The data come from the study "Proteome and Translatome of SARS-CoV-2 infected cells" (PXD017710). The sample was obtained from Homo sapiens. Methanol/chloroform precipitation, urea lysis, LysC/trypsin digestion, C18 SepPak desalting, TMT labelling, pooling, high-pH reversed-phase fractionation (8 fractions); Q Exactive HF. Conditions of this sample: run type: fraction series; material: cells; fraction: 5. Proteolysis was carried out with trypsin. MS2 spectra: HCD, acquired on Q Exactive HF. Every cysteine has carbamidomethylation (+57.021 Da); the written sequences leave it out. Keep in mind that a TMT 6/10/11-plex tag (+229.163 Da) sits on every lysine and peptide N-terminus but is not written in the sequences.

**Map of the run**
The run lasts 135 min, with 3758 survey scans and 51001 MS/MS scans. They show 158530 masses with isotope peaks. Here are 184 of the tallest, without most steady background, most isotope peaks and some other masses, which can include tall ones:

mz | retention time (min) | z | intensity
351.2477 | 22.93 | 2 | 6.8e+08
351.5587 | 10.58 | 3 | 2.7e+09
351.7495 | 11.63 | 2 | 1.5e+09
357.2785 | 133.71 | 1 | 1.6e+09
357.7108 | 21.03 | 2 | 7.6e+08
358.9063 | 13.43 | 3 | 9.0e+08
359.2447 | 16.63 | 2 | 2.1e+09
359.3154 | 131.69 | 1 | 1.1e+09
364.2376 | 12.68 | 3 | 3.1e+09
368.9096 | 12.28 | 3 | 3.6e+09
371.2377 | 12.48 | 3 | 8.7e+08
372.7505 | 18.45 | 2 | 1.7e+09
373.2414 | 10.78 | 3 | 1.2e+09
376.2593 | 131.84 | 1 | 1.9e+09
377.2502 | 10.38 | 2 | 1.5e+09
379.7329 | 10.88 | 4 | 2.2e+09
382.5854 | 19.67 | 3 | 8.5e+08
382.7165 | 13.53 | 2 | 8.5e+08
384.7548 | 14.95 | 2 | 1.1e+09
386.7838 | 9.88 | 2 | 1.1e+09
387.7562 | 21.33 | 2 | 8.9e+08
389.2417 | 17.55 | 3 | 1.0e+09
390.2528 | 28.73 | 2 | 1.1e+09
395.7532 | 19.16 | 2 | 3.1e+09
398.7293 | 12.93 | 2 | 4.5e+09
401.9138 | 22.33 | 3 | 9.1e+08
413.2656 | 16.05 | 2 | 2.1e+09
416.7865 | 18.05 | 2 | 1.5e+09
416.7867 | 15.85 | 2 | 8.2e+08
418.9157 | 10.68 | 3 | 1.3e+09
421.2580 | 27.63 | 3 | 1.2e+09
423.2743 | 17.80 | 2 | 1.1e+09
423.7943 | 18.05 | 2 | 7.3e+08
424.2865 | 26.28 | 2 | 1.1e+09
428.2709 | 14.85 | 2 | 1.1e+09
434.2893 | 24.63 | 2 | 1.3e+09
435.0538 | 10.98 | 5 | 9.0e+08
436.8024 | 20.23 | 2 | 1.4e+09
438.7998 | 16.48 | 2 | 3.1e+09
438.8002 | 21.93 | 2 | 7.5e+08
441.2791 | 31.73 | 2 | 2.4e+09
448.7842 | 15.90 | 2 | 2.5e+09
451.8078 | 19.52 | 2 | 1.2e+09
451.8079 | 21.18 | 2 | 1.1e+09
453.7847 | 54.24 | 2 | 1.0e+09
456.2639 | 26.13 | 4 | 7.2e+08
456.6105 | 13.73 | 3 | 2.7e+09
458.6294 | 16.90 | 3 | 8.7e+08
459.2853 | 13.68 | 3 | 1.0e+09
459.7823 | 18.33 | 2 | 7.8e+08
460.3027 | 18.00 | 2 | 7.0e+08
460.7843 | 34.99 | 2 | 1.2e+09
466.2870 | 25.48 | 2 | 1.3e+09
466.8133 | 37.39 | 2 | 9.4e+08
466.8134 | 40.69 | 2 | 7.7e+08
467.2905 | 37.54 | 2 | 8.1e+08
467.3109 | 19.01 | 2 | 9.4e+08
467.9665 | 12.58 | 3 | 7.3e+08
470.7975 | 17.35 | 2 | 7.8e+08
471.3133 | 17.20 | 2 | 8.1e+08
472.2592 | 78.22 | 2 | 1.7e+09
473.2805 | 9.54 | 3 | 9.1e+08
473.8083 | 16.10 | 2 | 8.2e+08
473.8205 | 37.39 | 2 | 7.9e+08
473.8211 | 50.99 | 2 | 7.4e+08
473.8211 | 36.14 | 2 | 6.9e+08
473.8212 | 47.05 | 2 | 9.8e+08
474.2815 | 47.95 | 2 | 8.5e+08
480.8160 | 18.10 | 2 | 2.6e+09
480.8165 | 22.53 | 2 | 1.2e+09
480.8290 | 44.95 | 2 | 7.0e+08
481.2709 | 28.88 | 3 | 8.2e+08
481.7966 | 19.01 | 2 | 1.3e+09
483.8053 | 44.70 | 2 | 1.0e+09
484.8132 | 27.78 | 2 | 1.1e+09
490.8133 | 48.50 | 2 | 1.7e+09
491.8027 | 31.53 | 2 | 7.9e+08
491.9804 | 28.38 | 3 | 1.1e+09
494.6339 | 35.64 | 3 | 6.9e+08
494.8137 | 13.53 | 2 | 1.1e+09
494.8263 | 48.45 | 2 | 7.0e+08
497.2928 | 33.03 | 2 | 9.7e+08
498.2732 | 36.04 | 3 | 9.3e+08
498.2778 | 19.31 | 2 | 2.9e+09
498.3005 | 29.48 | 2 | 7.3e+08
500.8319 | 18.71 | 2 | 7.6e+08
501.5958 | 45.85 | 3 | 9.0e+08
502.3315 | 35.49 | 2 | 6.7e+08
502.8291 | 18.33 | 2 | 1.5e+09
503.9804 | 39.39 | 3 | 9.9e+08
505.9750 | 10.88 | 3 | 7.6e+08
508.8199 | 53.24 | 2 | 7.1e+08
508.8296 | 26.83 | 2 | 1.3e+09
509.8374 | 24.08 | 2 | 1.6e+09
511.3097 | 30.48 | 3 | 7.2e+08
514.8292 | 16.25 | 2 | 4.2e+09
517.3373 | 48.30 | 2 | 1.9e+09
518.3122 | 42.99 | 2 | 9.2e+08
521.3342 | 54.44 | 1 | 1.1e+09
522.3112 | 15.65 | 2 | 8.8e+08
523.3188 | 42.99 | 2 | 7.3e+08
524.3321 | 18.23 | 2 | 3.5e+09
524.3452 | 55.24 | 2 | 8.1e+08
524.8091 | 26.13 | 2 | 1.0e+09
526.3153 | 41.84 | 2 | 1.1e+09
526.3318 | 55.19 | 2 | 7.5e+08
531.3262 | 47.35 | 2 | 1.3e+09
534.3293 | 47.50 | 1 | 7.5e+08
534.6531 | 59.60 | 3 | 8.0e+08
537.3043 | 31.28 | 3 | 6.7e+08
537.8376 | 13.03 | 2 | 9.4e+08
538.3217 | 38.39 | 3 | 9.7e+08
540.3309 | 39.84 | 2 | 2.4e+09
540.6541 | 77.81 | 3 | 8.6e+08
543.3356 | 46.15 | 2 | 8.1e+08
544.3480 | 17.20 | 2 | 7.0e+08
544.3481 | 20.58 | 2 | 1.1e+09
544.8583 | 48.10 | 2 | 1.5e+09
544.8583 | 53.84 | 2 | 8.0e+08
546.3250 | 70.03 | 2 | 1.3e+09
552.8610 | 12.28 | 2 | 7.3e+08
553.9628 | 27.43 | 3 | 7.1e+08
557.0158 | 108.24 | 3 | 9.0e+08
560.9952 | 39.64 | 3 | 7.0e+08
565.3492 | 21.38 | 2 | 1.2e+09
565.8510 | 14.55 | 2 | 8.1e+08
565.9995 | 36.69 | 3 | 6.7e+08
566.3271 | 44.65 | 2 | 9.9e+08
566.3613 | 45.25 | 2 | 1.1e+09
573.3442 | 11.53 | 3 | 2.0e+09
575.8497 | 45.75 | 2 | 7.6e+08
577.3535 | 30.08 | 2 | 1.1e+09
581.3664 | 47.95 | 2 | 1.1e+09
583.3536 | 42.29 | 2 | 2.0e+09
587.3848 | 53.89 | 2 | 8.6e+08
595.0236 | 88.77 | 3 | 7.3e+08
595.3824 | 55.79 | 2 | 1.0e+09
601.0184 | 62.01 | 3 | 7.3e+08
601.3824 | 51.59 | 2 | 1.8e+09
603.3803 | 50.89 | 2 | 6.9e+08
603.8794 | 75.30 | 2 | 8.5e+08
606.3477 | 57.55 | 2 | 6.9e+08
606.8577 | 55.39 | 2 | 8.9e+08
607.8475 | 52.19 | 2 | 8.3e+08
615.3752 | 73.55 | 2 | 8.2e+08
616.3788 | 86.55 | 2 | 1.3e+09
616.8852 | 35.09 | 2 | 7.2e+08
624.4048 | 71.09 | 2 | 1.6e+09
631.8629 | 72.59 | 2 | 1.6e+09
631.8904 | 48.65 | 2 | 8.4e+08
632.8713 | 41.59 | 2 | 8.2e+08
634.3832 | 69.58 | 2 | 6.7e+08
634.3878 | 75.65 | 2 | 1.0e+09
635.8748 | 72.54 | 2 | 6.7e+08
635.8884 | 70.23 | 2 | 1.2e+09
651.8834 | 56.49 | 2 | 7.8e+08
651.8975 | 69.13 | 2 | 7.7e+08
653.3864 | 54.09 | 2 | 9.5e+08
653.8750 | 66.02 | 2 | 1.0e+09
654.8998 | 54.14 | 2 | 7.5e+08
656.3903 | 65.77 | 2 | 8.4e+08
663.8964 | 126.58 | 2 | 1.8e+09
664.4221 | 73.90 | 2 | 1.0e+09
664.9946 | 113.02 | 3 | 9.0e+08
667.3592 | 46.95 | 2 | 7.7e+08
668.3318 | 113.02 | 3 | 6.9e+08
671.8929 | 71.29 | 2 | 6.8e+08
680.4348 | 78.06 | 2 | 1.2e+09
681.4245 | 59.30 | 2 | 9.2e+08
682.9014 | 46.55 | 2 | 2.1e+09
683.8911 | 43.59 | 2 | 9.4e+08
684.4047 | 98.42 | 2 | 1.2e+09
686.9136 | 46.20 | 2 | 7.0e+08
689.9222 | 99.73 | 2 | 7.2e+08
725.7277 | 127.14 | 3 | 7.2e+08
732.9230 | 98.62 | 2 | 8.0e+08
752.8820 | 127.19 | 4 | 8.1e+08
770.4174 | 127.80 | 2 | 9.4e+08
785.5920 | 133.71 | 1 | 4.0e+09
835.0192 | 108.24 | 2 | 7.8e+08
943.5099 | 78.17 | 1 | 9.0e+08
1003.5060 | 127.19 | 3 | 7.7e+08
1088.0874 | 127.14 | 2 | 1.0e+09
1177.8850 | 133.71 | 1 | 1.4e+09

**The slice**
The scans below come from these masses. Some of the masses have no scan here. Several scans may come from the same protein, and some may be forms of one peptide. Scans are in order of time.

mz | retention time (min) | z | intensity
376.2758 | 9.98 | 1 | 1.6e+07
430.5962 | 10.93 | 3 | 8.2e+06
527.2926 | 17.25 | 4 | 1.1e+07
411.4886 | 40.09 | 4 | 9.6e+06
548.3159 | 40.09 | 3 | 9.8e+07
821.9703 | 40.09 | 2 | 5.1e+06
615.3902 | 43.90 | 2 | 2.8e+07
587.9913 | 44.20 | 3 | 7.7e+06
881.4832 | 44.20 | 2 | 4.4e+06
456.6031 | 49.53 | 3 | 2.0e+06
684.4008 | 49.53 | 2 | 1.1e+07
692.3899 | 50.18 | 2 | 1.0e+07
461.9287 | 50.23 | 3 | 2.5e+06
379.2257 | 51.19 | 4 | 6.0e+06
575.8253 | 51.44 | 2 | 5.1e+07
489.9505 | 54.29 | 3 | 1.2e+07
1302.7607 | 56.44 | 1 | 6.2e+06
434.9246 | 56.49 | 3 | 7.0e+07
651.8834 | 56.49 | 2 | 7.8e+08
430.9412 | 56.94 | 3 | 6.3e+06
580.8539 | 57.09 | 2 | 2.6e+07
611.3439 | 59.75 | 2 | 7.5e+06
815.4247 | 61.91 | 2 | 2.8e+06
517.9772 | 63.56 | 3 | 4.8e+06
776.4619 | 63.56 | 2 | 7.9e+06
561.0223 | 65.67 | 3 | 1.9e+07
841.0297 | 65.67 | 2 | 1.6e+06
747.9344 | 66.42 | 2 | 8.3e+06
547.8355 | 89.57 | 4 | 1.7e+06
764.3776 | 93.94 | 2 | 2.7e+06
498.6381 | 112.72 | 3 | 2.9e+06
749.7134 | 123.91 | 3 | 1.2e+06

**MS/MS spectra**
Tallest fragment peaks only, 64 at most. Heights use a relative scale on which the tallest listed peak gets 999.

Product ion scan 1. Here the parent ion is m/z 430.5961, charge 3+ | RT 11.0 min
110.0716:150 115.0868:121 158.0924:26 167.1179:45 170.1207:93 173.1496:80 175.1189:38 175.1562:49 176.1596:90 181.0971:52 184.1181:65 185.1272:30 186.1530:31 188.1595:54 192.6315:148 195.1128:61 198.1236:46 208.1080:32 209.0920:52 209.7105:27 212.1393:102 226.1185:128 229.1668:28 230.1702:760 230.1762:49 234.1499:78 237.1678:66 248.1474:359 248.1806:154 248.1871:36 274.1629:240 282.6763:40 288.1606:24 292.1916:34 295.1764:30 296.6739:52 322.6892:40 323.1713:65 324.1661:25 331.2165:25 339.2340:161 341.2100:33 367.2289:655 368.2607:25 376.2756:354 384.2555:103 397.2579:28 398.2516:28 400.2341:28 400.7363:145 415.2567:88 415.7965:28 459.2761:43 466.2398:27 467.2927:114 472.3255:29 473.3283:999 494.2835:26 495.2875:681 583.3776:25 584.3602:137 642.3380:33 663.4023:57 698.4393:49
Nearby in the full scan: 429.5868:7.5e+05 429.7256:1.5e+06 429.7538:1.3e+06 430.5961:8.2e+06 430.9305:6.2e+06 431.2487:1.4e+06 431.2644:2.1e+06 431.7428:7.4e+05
Labelled peaks: 110.07 is H immonium; 167.12 is internal-PP-CO; 184.12 is b1++; 195.11 is internal-PP; 198.12 is internal-QP-CO; 226.12 is internal-QP; 230.17 is tag ion; 237.17 is y2++; 248.15 is b2++; 288.16 is b3-NH3++; 296.67 is b3++; 323.17 is internal-QPP; 339.23 is a1; 341.21 is y4-NH3++; 367.23 is b1; 376.28 is y1; 398.25 is y5++; 467.29 is a2; 473.33 is y2; 495.29 is b2; 583.38 is y3-H2O; 584.36 is y3-NH3; 698.44 is y4
First choice: HQPPQPK (very likely, 95%)
Source protein: Polyadenylate-binding protein-interacting protein 1 (PAIP1, Q9H074) (or a close relative)

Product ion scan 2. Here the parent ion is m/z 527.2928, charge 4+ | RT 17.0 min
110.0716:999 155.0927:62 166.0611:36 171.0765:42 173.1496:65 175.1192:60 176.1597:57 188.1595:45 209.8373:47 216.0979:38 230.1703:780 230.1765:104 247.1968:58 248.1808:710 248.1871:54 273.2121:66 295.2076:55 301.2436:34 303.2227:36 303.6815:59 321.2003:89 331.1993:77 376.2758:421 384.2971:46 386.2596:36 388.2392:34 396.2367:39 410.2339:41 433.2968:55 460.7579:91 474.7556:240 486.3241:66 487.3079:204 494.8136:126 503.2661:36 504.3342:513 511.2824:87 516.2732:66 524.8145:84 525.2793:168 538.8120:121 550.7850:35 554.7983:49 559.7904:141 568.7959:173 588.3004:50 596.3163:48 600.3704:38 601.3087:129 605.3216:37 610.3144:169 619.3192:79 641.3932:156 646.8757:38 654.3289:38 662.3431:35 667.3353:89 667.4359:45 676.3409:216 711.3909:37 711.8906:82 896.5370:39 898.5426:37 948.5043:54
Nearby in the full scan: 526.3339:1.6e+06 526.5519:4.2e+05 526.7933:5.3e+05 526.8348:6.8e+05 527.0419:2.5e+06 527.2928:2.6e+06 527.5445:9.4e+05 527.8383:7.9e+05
Labelled peaks: no ion series assigned
First choice: unassigned

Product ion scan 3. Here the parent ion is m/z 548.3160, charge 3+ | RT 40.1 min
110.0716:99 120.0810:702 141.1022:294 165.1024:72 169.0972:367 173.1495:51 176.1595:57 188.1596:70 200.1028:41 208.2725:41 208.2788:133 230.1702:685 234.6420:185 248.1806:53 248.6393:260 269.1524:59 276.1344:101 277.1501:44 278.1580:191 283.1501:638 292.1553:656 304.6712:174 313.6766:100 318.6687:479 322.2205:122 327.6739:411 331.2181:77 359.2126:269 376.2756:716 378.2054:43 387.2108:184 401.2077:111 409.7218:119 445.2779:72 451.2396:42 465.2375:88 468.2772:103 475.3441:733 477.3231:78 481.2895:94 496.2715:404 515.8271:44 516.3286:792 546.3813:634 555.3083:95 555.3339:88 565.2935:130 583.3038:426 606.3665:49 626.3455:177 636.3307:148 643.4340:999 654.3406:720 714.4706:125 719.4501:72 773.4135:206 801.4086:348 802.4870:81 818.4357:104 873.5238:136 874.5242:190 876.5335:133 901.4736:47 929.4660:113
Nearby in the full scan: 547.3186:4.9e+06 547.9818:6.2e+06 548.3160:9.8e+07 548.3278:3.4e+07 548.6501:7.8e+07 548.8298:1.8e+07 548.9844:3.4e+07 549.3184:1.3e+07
Labelled peaks: 110.07 is H immonium; 120.08 is F immonium; 141.10 is internal-AP-CO; 169.10 is internal-AP; 200.10 is internal-QA; 230.17 is tag ion; 248.64 is b2++; 276.13 is internal-FQ; 283.15 is b3-H2O++; 292.16 is b3++; 318.67 is b4-H2O++; 322.22 is y4++; 327.67 is b4++; 331.22 is a1; 359.21 is b1; 376.28 is y1; 401.21 is b5++; 465.24 is b6++; 468.28 is a2; 475.34 is y2; 496.27 is b2; 546.38 is y3; 555.31 is a3; 565.29 is b3-H2O; 583.30 is b3; 626.35 is a4; 636.33 is b4-H2O; 643.43 is y4; 654.34 is b4; 714.47 is y5; 773.41 is a5; 801.41 is b5; 901.47 is a6; 929.47 is b6
First choice: EHSAFQAPAVK (near certain, 99%)
Source protein: Translocating chain-associated membrane protein 1 (TRAM1, Q15629)

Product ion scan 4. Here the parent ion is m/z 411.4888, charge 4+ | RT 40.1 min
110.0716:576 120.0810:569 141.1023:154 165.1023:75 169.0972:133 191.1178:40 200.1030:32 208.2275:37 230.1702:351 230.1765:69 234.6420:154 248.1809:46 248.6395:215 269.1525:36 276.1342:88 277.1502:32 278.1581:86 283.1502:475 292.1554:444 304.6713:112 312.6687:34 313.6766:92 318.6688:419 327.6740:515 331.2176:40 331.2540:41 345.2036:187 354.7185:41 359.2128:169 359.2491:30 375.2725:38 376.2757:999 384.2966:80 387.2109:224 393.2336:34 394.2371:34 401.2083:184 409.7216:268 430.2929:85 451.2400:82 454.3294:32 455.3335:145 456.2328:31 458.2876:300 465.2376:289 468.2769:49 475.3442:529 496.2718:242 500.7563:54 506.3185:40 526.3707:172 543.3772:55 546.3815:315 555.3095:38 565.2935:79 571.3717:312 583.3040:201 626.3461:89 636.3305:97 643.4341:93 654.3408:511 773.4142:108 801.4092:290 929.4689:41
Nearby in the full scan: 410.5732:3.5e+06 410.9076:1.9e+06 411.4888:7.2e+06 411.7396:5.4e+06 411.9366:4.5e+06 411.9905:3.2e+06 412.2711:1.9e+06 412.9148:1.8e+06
The same neutral mass as scan 3, in a different charge state and at about the same time. Shared peaks include scan 3's b5, b5++, b6, b6++, y1, y2, y3 and y4.
Labelled peaks: 110.07 is H immonium; 120.08 is F immonium; 141.10 is internal-AP-CO; 169.10 is internal-AP; 200.10 is internal-QA; 230.17 is tag ion; 248.64 is b2++; 276.13 is internal-FQ; 283.15 is b3-H2O++; 292.16 is b3++; 318.67 is b4-H2O++; 327.67 is b4++; 331.22 is a1; 359.21 is b1; 359.25 is y1-NH3; 376.28 is y1; 401.21 is b5++; 456.23 is b6-H2O++; 465.24 is b6++; 468.28 is a2; 475.34 is y2; 496.27 is b2; 500.76 is b7++; 546.38 is y3; 555.31 is a3; 565.29 is b3-H2O; 583.30 is b3; 626.35 is a4; 636.33 is b4-H2O; 643.43 is y4; 654.34 is b4; 773.41 is a5; 801.41 is b5; 929.47 is b6
First choice: EHSAFQAPAVK (near certain, 99%)
Source protein: Translocating chain-associated membrane protein 1 (TRAM1, Q15629)

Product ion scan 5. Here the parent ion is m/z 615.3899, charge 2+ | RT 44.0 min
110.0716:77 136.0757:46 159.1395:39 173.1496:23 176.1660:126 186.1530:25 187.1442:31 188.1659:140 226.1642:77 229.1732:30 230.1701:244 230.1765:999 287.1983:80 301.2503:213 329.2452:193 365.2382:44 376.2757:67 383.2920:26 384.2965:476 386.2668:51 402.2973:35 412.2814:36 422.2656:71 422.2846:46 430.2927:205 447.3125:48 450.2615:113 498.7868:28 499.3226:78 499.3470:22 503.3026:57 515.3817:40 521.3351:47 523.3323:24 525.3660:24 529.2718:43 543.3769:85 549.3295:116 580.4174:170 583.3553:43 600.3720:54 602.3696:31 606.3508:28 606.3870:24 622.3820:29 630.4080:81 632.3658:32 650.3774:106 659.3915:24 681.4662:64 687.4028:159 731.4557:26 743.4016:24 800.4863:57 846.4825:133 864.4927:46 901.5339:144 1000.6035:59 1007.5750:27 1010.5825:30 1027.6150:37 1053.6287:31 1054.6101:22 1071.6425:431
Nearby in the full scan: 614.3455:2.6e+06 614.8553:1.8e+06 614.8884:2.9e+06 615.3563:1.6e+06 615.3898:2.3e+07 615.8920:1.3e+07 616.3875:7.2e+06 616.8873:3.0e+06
Labelled peaks: no ion series assigned
First choice: no reliable match

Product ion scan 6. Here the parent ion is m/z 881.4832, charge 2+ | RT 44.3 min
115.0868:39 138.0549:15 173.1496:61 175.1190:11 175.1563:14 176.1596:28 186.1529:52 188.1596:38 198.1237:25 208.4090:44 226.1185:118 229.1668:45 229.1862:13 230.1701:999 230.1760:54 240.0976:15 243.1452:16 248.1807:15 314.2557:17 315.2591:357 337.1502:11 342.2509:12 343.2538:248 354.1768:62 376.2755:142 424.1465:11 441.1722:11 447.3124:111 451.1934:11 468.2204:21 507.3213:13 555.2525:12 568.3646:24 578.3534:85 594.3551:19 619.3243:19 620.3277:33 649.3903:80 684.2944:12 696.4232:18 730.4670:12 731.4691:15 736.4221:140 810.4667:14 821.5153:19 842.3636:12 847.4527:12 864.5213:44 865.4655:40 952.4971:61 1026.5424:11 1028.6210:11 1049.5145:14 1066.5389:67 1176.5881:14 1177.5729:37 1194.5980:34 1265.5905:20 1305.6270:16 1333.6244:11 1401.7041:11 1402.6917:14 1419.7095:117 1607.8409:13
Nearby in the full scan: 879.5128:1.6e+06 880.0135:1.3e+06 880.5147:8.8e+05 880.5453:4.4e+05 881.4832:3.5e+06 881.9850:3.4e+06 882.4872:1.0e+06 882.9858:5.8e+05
Labelled peaks: 198.12 is internal-PQ-CO; 226.12 is internal-PQ; 230.17 is tag ion; 315.26 is a1; 343.25 is b1; 354.18 is internal-PQQ; 376.28 is y1; 447.31 is y2; 468.22 is internal-PQQN; 555.25 is internal-PQQNS; 568.36 is b3; 578.35 is y3; 649.39 is y4; 684.29 is internal-PQQNSE; 696.42 is b4; 736.42 is y5; 810.47 is b5; 847.45 is y6-H2O; 865.47 is y6; 952.50 is y7; 1026.54 is b7; 1049.51 is y8-NH3; 1066.54 is y8; 1176.59 is y9-H2O; 1177.57 is y9-NH3; 1194.60 is y9; 1305.63 is y10-NH3; 1401.70 is y11-H2O; 1402.69 is y11-NH3; 1419.71 is y11
First choice: IPQQNSESAMAK (near certain, 99%)
Source protein: Polyadenylate-binding protein-interacting protein 1 (PAIP1, Q9H074)

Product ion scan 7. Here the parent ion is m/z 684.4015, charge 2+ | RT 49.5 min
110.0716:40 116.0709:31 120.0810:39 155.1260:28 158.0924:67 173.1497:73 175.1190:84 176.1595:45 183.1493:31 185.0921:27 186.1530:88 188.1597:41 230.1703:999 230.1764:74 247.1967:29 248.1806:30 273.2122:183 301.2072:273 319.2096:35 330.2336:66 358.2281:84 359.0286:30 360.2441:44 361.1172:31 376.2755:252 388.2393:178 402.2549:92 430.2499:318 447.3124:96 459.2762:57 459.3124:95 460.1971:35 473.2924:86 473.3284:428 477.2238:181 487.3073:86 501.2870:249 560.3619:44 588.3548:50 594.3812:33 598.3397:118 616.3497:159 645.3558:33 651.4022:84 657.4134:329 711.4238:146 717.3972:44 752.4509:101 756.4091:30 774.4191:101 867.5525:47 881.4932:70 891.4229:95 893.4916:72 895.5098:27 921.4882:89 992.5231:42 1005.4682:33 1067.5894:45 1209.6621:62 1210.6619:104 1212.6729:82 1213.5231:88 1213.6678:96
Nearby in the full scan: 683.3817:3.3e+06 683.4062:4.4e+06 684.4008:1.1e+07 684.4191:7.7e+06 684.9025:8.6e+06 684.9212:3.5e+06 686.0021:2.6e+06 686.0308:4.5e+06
Labelled peaks: 120.08 is F immonium; 230.17 is tag ion; 273.21 is a1; 301.21 is b1; 360.24 is a2; 376.28 is y1; 388.24 is b2; 447.31 is y2; 459.31 is a3; 487.31 is b3; 588.35 is a4; 594.38 is y3; 598.34 is b4-H2O; 616.35 is b4; 651.40 is y4; 717.40 is b5; 752.45 is y5; 756.41 is b6-H2O; 774.42 is b6; 881.49 is y6; 893.49 is a7; 921.49 is b7; 992.52 is b8; 1067.59 is y8
First choice: ASVETGFAK (near certain, 99%)
Source protein: Ferroptosis suppressor protein 1 (AIFM2, Q9BRQ8)
Likely also present: QTWMDNMGR/2 at m/z 684.32, with 175.12 is y1; 459.28 is b2; 477.22 is y4; 645.36 is b3; 891.42 is b5; 1005.47 is b6

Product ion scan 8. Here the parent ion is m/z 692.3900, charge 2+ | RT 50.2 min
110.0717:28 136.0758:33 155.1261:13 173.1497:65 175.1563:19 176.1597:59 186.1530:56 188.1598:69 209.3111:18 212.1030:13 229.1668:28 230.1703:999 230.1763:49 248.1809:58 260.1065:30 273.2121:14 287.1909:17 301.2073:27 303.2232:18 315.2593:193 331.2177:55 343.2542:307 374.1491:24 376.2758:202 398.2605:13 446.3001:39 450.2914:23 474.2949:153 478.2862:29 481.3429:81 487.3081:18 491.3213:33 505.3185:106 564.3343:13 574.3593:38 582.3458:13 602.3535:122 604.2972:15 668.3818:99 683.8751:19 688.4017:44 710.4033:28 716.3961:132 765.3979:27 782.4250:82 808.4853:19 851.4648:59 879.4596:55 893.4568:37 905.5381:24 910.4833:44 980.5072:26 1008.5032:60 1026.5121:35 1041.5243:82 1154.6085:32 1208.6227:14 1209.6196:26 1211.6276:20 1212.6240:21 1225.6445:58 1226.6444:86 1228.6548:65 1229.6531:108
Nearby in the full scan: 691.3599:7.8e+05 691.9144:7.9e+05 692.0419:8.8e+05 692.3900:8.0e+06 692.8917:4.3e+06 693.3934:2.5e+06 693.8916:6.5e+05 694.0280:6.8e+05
Labelled peaks: 136.08 is Y immonium; 230.17 is tag ion; 260.11 is internal-MQ; 315.26 is a1; 343.25 is b1; 374.15 is internal-MQN; 376.28 is y1; 446.30 is a2; 474.29 is b2; 487.31 is y2-H2O; 505.32 is y2; 574.36 is a3; 602.35 is b3; 668.38 is y3; 683.88 is precursor-NH3++; 688.40 is a4; 716.40 is b4; 765.40 is y4-NH3; 782.43 is y4; 851.46 is a5; 879.46 is b5; 893.46 is y5-NH3; 910.48 is y5; 980.51 is a6; 1008.50 is b6; 1041.52 is y6
First choice: LMQNYEK (near certain, 99%)
Source protein: Probable ATP-dependent RNA helicase DDX10 (DDX10, Q13206)

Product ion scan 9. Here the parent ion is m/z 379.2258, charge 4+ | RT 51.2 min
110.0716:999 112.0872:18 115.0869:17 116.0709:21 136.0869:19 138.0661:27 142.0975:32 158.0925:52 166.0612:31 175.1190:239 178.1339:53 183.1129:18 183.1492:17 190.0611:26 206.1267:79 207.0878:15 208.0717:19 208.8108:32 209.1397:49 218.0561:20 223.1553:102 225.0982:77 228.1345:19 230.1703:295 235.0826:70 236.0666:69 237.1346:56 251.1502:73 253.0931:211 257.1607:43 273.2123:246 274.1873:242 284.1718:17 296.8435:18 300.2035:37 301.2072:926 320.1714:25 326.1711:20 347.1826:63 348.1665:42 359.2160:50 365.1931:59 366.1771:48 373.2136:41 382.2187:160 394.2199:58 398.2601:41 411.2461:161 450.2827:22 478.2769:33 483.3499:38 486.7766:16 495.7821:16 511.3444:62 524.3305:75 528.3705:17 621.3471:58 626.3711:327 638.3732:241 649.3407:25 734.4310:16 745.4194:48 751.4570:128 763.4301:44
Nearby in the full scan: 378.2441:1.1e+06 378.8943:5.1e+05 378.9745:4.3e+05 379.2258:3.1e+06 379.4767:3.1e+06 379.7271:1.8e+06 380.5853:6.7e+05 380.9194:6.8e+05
Labelled peaks: 110.07 is H immonium; 112.09 is R-NH3 immonium; 158.09 is y1-NH3; 175.12 is y1; 206.13 is y3++; 209.14 is internal-HV-CO; 223.16 is internal-HI-CO; 225.10 is internal-DH-CO; 228.13 is internal-IN; 230.17 is tag ion; 237.13 is internal-HV; 251.15 is internal-HI; 253.09 is internal-DH; 257.16 is y2-NH3; 273.21 is a1; 274.19 is y2; 296.84 is y7+++; 301.21 is b1; 326.17 is internal-PLD; 365.19 is internal-HIN; 366.18 is internal-LDH; 373.21 is b5-H2O++; 382.22 is b5++; 394.22 is y3-NH3; 398.26 is b2; 411.25 is y3; 478.28 is internal-HINL; 483.35 is a3; 486.78 is b7-H2O++; 495.78 is b7++; 511.34 is b3; 524.33 is y4; 621.35 is y5-NH3; 626.37 is b4; 638.37 is y5; 734.43 is y6-NH3; 745.42 is b5-H2O; 751.46 is y6; 763.43 is b5
First choice: APLDHINLHVR (near certain, 99%)
Source protein: Probable maltase-glucoamylase 2 (MGAM2, Q2M2H8) (or a close relative)

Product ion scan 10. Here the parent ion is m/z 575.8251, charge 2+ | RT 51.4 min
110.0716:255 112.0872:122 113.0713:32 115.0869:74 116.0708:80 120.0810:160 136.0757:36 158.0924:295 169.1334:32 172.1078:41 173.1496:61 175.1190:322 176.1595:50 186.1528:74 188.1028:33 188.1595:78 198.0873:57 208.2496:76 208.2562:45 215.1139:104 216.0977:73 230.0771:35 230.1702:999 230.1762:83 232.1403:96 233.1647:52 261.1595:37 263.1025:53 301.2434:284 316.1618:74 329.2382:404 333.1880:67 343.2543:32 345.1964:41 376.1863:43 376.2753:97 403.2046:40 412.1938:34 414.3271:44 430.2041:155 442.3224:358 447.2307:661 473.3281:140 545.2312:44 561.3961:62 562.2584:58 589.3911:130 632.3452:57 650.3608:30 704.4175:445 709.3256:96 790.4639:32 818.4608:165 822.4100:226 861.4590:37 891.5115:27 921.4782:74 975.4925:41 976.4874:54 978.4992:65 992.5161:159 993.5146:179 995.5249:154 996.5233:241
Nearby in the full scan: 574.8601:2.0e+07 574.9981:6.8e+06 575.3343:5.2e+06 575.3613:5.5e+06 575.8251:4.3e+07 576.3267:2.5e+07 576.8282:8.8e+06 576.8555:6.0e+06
Labelled peaks: 112.09 is R-NH3 immonium; 120.08 is F immonium; 158.09 is y1-NH3; 175.12 is y1; 188.10 is internal-NT-CO; 198.09 is internal-NT-H2O; 215.11 is y2-NH3; 216.10 is internal-NT; 230.08 is internal-DN; 230.17 is tag ion; 232.14 is y2; 233.16 is internal-LF-CO; 261.16 is internal-LF; 263.10 is internal-FD; 301.24 is a1; 316.16 is y3-NH3; 329.24 is b1; 333.19 is y3; 376.19 is internal-LFD; 414.33 is a2; 430.20 is y4-NH3; 442.32 is b2; 447.23 is y4; 545.23 is y5-NH3; 561.40 is a3; 562.26 is y5; 589.39 is b3; 704.42 is b4; 709.33 is y6; 790.46 is a5; 818.46 is b5; 822.41 is y7
First choice: VLFDNTGR (near certain, 99%)
Source protein: AP-1 complex subunit mu-1 (AP1M1, Q9BXS5)

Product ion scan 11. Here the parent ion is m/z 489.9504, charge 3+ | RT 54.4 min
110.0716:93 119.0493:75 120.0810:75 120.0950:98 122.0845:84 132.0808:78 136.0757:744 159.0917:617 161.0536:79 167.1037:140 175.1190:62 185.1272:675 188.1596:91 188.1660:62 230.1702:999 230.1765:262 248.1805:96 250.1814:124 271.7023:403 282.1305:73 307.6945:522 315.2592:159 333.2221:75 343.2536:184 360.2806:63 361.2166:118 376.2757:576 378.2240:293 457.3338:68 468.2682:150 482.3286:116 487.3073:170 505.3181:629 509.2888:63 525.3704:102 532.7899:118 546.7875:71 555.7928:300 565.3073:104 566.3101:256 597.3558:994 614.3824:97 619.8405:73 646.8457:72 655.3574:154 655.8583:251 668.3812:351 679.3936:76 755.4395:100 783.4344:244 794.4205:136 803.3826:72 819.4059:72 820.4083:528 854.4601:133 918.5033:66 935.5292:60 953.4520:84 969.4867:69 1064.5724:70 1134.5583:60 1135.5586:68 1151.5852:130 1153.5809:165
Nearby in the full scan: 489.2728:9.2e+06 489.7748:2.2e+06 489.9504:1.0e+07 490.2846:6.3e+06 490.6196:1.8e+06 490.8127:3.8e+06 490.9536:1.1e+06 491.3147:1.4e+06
Labelled peaks: 136.08 is Y immonium; 159.09 is W immonium; 230.17 is tag ion; 250.18 is b2++; 307.69 is b3++; 315.26 is a1; 343.25 is b1; 376.28 is y1; 482.33 is b2-NH3; 487.31 is y2-H2O; 505.32 is y2; 546.79 is b6++; 597.36 is b3-NH3; 614.38 is b3; 668.38 is y3; 783.43 is b4-NH3; 854.46 is y4; 969.49 is y5
First choice: IRDWYQ(+0.98)K (near certain, 99%)
Source protein: Keratin, type I cytoskeletal 19 (KRT19, P08727) (or a close relative)

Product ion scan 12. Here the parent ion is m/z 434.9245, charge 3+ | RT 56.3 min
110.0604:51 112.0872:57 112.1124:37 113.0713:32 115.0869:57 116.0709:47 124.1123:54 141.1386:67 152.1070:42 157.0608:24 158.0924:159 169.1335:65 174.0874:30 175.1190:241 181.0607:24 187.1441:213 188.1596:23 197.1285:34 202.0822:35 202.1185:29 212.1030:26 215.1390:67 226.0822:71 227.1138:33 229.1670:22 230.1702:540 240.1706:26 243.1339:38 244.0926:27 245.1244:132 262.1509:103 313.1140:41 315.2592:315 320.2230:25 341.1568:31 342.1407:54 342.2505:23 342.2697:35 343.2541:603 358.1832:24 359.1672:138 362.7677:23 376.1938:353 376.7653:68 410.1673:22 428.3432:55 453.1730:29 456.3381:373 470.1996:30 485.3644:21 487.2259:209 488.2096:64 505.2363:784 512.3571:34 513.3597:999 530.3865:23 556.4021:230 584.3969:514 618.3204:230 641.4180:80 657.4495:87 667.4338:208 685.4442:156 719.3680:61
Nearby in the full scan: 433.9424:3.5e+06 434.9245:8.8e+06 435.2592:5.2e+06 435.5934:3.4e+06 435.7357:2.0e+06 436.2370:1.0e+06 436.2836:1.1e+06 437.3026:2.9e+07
Labelled peaks: 112.09 is R-NH3 immonium; 158.09 is y1-NH3; 174.09 is internal-NS-CO; 175.12 is y1; 187.14 is internal-TI-CO; 197.13 is internal-TI-H2O; 202.08 is internal-NS; 215.14 is internal-TI; 226.08 is internal-EN-H2O; 230.17 is tag ion; 243.13 is internal-IE; 244.09 is internal-EN; 245.12 is y2-NH3; 262.15 is y2; 315.26 is a1; 343.25 is b1; 358.18 is y3-H2O; 359.17 is y3-NH3; 376.19 is y3; 428.34 is a2; 456.34 is b2; 485.36 is a3; 487.23 is y4-H2O; 488.21 is y4-NH3; 505.24 is y4; 513.36 is b3; 556.40 is a4; 584.40 is b4; 618.32 is y5; 657.45 is a5; 667.43 is b5-H2O; 685.44 is b5; 719.37 is y6
First choice: ILGATIENSR (near certain, 99%)
Source protein: Keratin, type I cytoskeletal 19 (KRT19, P08727) (or a close relative)

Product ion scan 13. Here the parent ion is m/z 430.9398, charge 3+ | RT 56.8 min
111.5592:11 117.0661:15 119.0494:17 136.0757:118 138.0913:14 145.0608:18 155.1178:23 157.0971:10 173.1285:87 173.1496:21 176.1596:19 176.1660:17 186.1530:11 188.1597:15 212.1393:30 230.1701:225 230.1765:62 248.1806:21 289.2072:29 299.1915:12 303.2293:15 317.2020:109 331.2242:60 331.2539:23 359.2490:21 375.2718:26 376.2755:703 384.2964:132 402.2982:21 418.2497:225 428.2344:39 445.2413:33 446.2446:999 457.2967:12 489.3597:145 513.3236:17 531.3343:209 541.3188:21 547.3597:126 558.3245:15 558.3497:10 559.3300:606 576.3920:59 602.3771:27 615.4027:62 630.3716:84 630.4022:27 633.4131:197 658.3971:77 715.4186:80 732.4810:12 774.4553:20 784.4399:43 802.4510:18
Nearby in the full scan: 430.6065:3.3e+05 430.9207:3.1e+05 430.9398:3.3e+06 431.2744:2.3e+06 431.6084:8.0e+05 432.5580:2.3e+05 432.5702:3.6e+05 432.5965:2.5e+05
Labelled peaks: 117.07 is internal-GS-CO; 145.06 is internal-GS; 157.10 is internal-VG; 230.17 is tag ion; 289.21 is a1; 317.20 is b1; 359.25 is y1-NH3; 376.28 is y1; 418.25 is a2; 428.23 is b2-H2O; 446.24 is b2; 489.36 is y2; 531.33 is a3; 541.32 is b3-H2O; 559.33 is b3; 576.39 is y3; 615.40 is y4-H2O; 630.40 is a4; 633.41 is y4; 658.40 is b4; 715.42 is b5; 732.48 is y5; 774.46 is a6; 784.44 is b6-H2O; 802.45 is b6
First choice: SEIVGSIK (near certain, 99%)
Source protein: AP-1 complex subunit mu-1 (AP1M1, Q9BXS5)

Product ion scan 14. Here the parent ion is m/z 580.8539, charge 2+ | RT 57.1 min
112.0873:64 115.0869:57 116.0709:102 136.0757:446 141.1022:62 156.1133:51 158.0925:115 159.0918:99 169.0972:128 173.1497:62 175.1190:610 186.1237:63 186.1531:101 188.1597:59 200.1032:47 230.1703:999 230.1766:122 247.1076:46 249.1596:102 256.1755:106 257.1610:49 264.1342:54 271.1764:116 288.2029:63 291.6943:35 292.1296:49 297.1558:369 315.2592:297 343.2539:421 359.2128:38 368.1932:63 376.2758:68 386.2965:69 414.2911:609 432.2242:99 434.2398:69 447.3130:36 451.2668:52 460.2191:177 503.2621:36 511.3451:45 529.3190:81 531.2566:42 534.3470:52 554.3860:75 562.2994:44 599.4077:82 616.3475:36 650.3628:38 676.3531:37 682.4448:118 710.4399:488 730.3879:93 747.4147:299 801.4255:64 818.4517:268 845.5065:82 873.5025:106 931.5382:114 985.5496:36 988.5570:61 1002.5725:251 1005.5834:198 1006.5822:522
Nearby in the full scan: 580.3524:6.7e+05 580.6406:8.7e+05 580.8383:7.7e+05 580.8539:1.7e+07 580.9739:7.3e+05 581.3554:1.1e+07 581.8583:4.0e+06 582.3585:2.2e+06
Labelled peaks: 112.09 is R-NH3 immonium; 136.08 is Y immonium; 141.10 is internal-AP-CO; 158.09 is y1-NH3; 169.10 is internal-AP; 175.12 is y1; 200.10 is internal-AQ; 230.17 is tag ion; 264.13 is internal-QY-CO; 271.18 is y2-NH3; 288.20 is y2; 292.13 is internal-QY; 297.16 is internal-PAQ; 315.26 is a1; 343.25 is b1; 368.19 is internal-APAQ; 386.30 is a2; 414.29 is b2; 434.24 is y3-NH3; 451.27 is y3; 460.22 is internal-PAQY; 511.35 is b3; 562.30 is y4-NH3; 650.36 is y5; 682.44 is a5; 710.44 is b5; 730.39 is y6-NH3; 747.41 is y6; 801.43 is y7-NH3; 818.45 is y7; 845.51 is a6; 873.50 is b6
First choice: LAPAQYIR (near certain, 99%)
Source protein: SNW domain-containing protein 1 (SNW1, Q13573)

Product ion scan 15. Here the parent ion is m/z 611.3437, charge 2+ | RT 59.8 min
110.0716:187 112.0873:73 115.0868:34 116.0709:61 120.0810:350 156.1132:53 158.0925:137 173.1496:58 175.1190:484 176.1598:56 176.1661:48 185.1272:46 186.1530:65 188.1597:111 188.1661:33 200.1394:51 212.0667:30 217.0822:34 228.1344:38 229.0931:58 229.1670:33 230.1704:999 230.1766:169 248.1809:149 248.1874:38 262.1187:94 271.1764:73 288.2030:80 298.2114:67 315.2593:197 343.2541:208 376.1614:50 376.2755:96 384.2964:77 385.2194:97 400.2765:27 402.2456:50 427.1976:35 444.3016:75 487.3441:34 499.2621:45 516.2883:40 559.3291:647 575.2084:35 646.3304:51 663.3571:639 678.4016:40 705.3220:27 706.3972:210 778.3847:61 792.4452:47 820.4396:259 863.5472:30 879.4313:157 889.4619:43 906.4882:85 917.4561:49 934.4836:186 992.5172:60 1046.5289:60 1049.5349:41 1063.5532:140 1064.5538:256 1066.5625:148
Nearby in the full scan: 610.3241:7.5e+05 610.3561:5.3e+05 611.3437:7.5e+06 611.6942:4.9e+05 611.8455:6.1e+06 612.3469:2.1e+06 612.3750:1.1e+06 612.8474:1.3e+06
Labelled peaks: 112.09 is R-NH3 immonium; 120.08 is F immonium; 158.09 is y1-NH3; 175.12 is y1; 200.14 is internal-NI-CO; 217.08 is internal-TD; 228.13 is internal-NI; 229.09 is internal-NN; 230.17 is tag ion; 262.12 is internal-FN; 271.18 is y2-NH3; 288.20 is y2; 315.26 is a1; 343.25 is b1; 376.16 is internal-FNN; 385.22 is y3-NH3; 402.25 is y3; 444.30 is b2; 499.26 is y4-NH3; 516.29 is y4; 559.33 is b3; 646.33 is y5-NH3; 663.36 is y5; 678.40 is a4; 706.40 is b4; 778.38 is y6; 792.45 is a5; 820.44 is b5; 879.43 is y7; 906.49 is a6; 917.46 is b6-NH3; 934.48 is b6
First choice: ITDFNNIR (near certain, 99%)
Source protein: Probable maltase-glucoamylase 2 (MGAM2, Q2M2H8)

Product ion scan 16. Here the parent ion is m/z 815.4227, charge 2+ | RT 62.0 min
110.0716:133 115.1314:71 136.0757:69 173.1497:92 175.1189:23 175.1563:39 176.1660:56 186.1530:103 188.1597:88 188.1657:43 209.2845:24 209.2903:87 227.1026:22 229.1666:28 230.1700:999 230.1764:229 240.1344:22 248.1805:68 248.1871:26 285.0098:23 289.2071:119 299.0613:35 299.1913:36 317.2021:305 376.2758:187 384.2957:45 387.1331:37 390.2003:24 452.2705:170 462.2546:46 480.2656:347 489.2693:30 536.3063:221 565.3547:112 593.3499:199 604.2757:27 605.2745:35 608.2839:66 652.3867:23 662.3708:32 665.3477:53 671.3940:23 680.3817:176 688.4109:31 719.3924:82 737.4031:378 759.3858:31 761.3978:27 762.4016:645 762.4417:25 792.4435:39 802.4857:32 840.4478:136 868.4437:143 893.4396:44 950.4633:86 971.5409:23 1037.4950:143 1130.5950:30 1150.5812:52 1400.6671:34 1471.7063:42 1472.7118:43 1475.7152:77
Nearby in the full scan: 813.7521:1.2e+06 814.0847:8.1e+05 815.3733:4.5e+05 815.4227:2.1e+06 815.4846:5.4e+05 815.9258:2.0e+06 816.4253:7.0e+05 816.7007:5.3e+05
Labelled peaks: 136.08 is Y immonium; 227.10 is internal-PE; 230.17 is tag ion; 289.21 is a1; 317.20 is b1; 376.28 is y1; 387.13 is internal-PEC; 452.27 is a2; 462.25 is b2-H2O; 480.27 is b2; 536.31 is y2; 565.35 is a3; 593.35 is b3; 652.39 is a4; 662.37 is b4-H2O; 665.35 is y3; 680.38 is b4; 719.39 is b5-H2O; 737.40 is b5; 762.40 is y4; 840.45 is a6; 868.44 is b6; 893.44 is y5; 950.46 is y6; 1037.50 is y7; 1150.58 is y8
First choice: SYLSGMPECK (near certain, 99%)
Source protein: AP-2 complex subunit mu (AP2M1, Q96CW1)

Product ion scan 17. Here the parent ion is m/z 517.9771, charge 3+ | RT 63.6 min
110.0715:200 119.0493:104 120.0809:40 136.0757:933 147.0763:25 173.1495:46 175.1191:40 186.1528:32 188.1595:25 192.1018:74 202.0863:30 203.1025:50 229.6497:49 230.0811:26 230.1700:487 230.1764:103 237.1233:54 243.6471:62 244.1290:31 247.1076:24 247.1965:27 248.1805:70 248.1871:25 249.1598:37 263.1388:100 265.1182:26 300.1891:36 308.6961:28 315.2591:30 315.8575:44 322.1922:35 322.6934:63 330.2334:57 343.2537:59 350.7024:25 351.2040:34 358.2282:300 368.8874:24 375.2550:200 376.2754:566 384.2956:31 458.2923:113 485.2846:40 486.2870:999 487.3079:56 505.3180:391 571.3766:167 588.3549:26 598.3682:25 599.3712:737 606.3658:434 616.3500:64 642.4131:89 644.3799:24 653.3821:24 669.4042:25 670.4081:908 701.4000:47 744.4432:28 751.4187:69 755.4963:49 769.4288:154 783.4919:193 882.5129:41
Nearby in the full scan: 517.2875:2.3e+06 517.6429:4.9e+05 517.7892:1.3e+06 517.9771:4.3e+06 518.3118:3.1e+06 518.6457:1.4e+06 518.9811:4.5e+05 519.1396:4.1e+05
Labelled peaks: 136.08 is Y immonium; 230.17 is tag ion; 237.12 is internal-YT-CO; 247.11 is internal-YT-H2O; 265.12 is internal-YT; 330.23 is a1; 358.23 is b1; 376.28 is y1; 458.29 is a2; 486.29 is b2; 487.31 is y2-H2O; 505.32 is y2; 571.38 is a3; 588.35 is y3-H2O; 599.37 is b3; 606.37 is y3; 642.41 is a4; 653.38 is b4-NH3; 670.41 is b4; 751.42 is y4-H2O; 755.50 is a5; 769.43 is y4; 783.49 is b5; 882.51 is y5
First choice: QQLALYTEK (near certain, 99%)
Source protein: Alpha-taxilin (TXLNA, P40222)

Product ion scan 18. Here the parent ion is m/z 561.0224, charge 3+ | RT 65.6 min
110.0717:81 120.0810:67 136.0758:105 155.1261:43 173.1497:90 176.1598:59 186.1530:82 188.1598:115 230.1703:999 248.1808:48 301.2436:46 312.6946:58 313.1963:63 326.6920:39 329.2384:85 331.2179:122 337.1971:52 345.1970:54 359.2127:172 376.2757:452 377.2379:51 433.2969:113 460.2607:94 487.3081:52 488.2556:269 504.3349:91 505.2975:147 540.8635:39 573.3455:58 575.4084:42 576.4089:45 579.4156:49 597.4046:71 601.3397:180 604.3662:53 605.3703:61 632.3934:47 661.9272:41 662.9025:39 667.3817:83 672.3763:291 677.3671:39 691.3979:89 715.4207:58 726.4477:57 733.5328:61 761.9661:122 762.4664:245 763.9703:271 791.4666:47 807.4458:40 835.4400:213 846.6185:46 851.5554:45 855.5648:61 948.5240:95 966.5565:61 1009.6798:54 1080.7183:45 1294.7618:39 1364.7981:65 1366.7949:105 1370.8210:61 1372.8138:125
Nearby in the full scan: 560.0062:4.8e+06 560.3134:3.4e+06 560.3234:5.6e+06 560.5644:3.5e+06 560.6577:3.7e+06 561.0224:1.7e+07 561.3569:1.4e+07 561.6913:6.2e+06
Labelled peaks: 136.08 is Y immonium; 230.17 is tag ion; 331.22 is a1; 359.21 is b1; 376.28 is y1; 460.26 is a2; 488.26 is b2; 540.86 is y5++; 573.35 is a3; 597.40 is y6++; 601.34 is b3; 661.93 is y7++; 672.38 is b4; 733.53 is y2; 807.45 is a5; 835.44 is b5; 846.62 is y3; 948.52 is b6; 1009.68 is y4; 1080.72 is y5
First choice: EELAYLKK (near certain, 99%)
Source protein: Keratin, type I cytoskeletal 19 (KRT19, P08727) (or a close relative)

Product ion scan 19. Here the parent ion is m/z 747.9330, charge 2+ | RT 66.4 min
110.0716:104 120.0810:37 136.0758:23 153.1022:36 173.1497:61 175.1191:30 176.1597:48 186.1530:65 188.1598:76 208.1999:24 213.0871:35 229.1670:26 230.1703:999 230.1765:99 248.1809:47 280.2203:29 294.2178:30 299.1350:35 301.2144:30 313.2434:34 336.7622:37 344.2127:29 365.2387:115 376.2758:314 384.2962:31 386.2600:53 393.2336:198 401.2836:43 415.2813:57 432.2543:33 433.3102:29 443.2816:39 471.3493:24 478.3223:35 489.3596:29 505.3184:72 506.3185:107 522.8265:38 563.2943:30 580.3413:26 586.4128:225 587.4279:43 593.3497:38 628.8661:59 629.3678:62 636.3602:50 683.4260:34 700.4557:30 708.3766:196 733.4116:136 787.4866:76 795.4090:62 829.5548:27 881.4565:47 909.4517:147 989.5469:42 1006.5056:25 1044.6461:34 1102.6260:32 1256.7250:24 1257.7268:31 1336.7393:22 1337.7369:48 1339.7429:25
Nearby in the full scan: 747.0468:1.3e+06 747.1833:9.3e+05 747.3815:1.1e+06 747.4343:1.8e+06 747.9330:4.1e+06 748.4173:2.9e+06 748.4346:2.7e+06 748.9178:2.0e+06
Labelled peaks: 136.08 is Y immonium; 230.17 is tag ion; 299.14 is internal-SNP; 365.24 is a1; 376.28 is y1; 393.23 is b1; 471.35 is y2-H2O; 478.32 is a2; 489.36 is y2; 506.32 is b2; 586.41 is y3; 593.35 is b3; 683.43 is y4-NH3; 700.46 is y4; 708.38 is b4; 787.49 is y5; 795.41 is b5; 881.46 is a6; 909.45 is b6; 989.55 is y7; 1006.51 is b7; 1102.63 is y8
First choice: YLSDSNPLK (near certain, 99%)
Source protein: Probable maltase-glucoamylase 2 (MGAM2, Q2M2H8)

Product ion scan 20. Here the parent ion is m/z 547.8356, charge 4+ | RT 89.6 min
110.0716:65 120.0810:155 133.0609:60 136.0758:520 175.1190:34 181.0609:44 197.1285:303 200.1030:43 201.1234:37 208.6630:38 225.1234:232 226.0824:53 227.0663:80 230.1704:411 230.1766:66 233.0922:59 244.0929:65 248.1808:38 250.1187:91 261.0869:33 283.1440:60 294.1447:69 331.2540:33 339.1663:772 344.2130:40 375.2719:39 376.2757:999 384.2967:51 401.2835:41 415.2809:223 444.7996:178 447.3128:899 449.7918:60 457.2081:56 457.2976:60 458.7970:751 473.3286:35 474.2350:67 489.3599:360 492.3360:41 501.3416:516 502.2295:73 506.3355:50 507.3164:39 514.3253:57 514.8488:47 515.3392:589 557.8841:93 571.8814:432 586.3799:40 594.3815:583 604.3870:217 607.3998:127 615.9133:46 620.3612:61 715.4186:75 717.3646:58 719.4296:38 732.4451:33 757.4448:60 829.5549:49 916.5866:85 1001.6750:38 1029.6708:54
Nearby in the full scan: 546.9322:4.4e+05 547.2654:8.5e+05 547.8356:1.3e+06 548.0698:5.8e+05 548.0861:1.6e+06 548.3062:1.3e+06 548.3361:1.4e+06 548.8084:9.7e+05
Labelled peaks: 230.17 is tag ion; 376.28 is y1; 415.28 is b3++; 449.79 is b4-H2O++; 458.80 is b4++; 489.36 is y2; 506.34 is b5-H2O++; 515.34 is b5++; 571.88 is b6++; 586.38 is y3-H2O; 604.39 is y3; 607.40 is b7++; 715.42 is y4-NH3; 732.45 is y4; 829.55 is b3; 916.59 is b4; 1001.68 is a5; 1029.67 is b5
First choice: KLESILAQDQDLK (near certain, 99%)
Source protein: Probable ATP-dependent RNA helicase DDX10 (DDX10, Q13206)

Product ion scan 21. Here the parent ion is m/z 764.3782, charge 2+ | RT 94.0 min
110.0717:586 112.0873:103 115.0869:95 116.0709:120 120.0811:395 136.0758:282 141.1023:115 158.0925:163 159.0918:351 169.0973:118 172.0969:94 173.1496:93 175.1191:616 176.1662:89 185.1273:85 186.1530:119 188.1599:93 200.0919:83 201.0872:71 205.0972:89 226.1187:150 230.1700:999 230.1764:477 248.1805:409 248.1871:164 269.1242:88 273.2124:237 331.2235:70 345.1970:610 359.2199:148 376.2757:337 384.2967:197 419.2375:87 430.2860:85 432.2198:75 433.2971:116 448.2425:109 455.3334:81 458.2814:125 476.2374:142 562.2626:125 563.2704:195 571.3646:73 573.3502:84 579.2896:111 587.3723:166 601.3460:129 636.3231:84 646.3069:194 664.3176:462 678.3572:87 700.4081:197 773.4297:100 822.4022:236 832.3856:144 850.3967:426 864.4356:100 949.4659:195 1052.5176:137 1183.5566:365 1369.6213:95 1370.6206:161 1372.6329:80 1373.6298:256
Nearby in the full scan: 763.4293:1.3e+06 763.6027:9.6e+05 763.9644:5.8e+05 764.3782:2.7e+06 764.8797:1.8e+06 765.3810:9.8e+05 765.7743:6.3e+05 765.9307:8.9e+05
Labelled peaks: 112.09 is R-NH3 immonium; 120.08 is F immonium; 158.09 is y1-NH3; 159.09 is W immonium; 175.12 is y1; 230.17 is tag ion; 345.20 is b1; 432.22 is y4; 448.24 is a2; 476.24 is b2; 562.26 is y5-NH3; 563.27 is b3; 579.29 is y5; 636.32 is a4; 646.31 is b4-H2O; 664.32 is b4; 678.36 is y6; 822.40 is a5; 832.39 is b5-H2O; 850.40 is b5; 864.44 is y7; 949.47 is b6; 1052.52 is y9; 1183.56 is y10
First choice: DMSTWVFGAER (near certain, 99%)
Source protein: Periodic tryptophan protein 2 homolog (PWP2, Q15269)

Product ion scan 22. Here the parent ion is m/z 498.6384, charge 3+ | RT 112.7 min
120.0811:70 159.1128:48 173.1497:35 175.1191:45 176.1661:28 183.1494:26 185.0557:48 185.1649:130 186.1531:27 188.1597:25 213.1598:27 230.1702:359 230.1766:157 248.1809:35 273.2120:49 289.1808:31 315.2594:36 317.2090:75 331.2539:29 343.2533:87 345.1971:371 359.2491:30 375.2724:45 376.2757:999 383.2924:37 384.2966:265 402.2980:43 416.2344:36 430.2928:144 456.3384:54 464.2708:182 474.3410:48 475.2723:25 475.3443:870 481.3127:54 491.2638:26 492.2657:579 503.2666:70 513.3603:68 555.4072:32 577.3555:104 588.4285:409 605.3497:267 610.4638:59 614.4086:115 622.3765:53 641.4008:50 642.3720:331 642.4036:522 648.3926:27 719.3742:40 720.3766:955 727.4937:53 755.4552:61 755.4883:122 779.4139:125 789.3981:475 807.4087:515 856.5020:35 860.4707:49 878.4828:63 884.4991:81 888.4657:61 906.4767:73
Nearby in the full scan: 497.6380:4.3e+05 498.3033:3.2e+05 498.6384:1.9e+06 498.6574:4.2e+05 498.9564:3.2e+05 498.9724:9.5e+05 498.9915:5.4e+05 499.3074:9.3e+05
Labelled peaks: 120.08 is F immonium; 185.16 is internal-VL-CO; 213.16 is internal-VL; 230.17 is tag ion; 345.20 is b1; 359.25 is y1-NH3; 376.28 is y1; 464.27 is a2; 475.34 is y2; 492.27 is b2; 577.36 is a3; 588.43 is y3; 605.35 is b3; 720.38 is b4; 779.41 is a5; 789.40 is b5-H2O; 807.41 is b5; 878.48 is a6; 888.47 is b6-H2O; 906.48 is b6
First choice: DFIDSVLVK (near certain, 99%)
Source protein: TOM1-like protein 2 (TOM1L2, Q6ZVM7)

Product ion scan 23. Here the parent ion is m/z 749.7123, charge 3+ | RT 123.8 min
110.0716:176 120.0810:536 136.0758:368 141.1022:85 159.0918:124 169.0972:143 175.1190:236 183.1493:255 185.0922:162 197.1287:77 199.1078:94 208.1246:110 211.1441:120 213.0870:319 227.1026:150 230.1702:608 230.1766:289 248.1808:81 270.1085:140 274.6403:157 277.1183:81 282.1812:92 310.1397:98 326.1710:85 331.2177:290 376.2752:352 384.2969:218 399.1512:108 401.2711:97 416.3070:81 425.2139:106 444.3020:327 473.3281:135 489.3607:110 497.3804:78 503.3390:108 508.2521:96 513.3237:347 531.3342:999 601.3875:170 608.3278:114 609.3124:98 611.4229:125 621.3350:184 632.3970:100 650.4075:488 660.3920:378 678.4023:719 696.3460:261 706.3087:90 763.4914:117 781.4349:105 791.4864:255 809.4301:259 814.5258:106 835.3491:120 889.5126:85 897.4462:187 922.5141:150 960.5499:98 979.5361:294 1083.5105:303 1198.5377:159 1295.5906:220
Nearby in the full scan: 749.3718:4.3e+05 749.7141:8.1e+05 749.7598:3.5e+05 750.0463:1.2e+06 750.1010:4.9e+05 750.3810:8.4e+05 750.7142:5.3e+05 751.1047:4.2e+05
Labelled peaks: 120.08 is F immonium; 136.08 is Y immonium; 175.12 is y1; 230.17 is tag ion; 270.11 is internal-PDG; 310.14 is internal-PPD; 331.22 is b1; 399.15 is internal-PDGE; 416.31 is a2; 425.21 is y3; 444.30 is b2; 503.34 is a3; 508.25 is y4-CH4SO; 513.32 is b3-H2O; 531.33 is b3; 621.34 is y5-CH4SO; 650.41 is a4; 660.39 is b4-H2O; 678.40 is b4; 763.49 is a5; 791.49 is b5; 897.45 is y7-CH4SO; 1083.51 is y9-CH4SO; 1198.54 is y10-CH4SO; 1295.59 is y11-CH4SO
First choice: TISFIPPDGEFELM(+15.99)SYR (very likely, 90%)
Source protein: AP-1 complex subunit mu-1 (AP1M1, Q9BXS5)

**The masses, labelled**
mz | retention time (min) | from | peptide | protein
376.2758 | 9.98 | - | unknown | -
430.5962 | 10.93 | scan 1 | HQPPQPK | PAIP1 (or a close relative)
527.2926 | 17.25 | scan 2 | unknown | -
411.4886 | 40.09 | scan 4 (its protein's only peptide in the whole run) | EHSAFQAPAVK | TRAM1 (rests on one peptide)
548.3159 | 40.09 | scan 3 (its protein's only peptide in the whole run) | EHSAFQAPAVK | TRAM1 (rests on one peptide)
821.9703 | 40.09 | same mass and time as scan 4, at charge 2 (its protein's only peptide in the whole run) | EHSAFQAPAVK | TRAM1 (rests on one peptide)
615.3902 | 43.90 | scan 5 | unknown | -
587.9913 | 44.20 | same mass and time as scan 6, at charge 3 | IPQQNSESAMAK | PAIP1
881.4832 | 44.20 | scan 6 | IPQQNSESAMAK | PAIP1
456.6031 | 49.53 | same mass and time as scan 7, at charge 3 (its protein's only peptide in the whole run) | ASVETGFAK | AIFM2 (rests on one peptide)
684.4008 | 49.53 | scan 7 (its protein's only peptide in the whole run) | ASVETGFAK | AIFM2 (rests on one peptide)
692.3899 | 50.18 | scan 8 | LMQNYEK | DDX10
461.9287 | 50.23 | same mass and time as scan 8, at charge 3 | LMQNYEK | DDX10
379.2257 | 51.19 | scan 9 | APLDHINLHVR | MGAM2 (or a close relative)
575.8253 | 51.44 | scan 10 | VLFDNTGR | AP1M1
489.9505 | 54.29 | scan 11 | IRDWYQ(+0.98)K | KRT19 (or a close relative)
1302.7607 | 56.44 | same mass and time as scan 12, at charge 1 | ILGATIENSR | KRT19 (or a close relative)
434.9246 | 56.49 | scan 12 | ILGATIENSR | KRT19 (or a close relative)
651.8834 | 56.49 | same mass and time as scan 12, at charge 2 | ILGATIENSR | KRT19 (or a close relative)
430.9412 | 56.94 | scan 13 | SEIVGSIK | AP1M1
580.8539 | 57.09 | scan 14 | LAPAQYIR | SNW1
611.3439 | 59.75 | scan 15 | ITDFNNIR | MGAM2
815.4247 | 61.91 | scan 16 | SYLSGMPECK | AP2M1
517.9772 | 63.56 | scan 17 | QQLALYTEK | TXLNA
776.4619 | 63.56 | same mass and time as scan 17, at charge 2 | QQLALYTEK | TXLNA
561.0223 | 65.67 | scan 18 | EELAYLKK | KRT19 (or a close relative)
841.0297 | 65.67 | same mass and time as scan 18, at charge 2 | EELAYLKK | KRT19 (or a close relative)
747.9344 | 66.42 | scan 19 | YLSDSNPLK | MGAM2
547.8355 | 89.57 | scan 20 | KLESILAQDQDLK | DDX10
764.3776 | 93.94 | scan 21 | DMSTWVFGAER | PWP2
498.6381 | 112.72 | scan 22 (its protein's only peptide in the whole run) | DFIDSVLVK | TOM1L2 (rests on one peptide)
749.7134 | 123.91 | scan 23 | TISFIPPDGEFELM(+15.99)SYR | AP1M1

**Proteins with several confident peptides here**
- Scans 1 and 6: 2 peptides of Polyadenylate-binding protein-interacting protein 1 (PAIP1, Q9H074). These scans cover residues 43-49 and 104-115 of its 479 residues. 1 of the peptides could also come from a close relative.
- Scans 8 and 20: 2 peptides of Probable ATP-dependent RNA helicase DDX10 (DDX10, Q13206). These scans cover residues 56-62 and 453-465 of its 875 residues.
- Scans 9, 15 and 19: 3 peptides of Probable maltase-glucoamylase 2 (MGAM2, Q2M2H8). These scans cover residues 141-148, 1656-1666 and 1741-1749 of its 2515 residues. 1 of the peptides could also come from a close relative.
- Scans 10, 13 and 23: 3 peptides of AP-1 complex subunit mu-1 (AP1M1, Q9BXS5). These scans cover residues 192-199, 218-225 and 252-268 of its 423 residues.
- Scans 11, 12 and 18: 3 peptides of Keratin, type I cytoskeletal 19 (KRT19, P08727). These scans cover residues 112-118, 141-150 and 209-216 of its 400 residues. 1 of the peptides could also come from a close relative.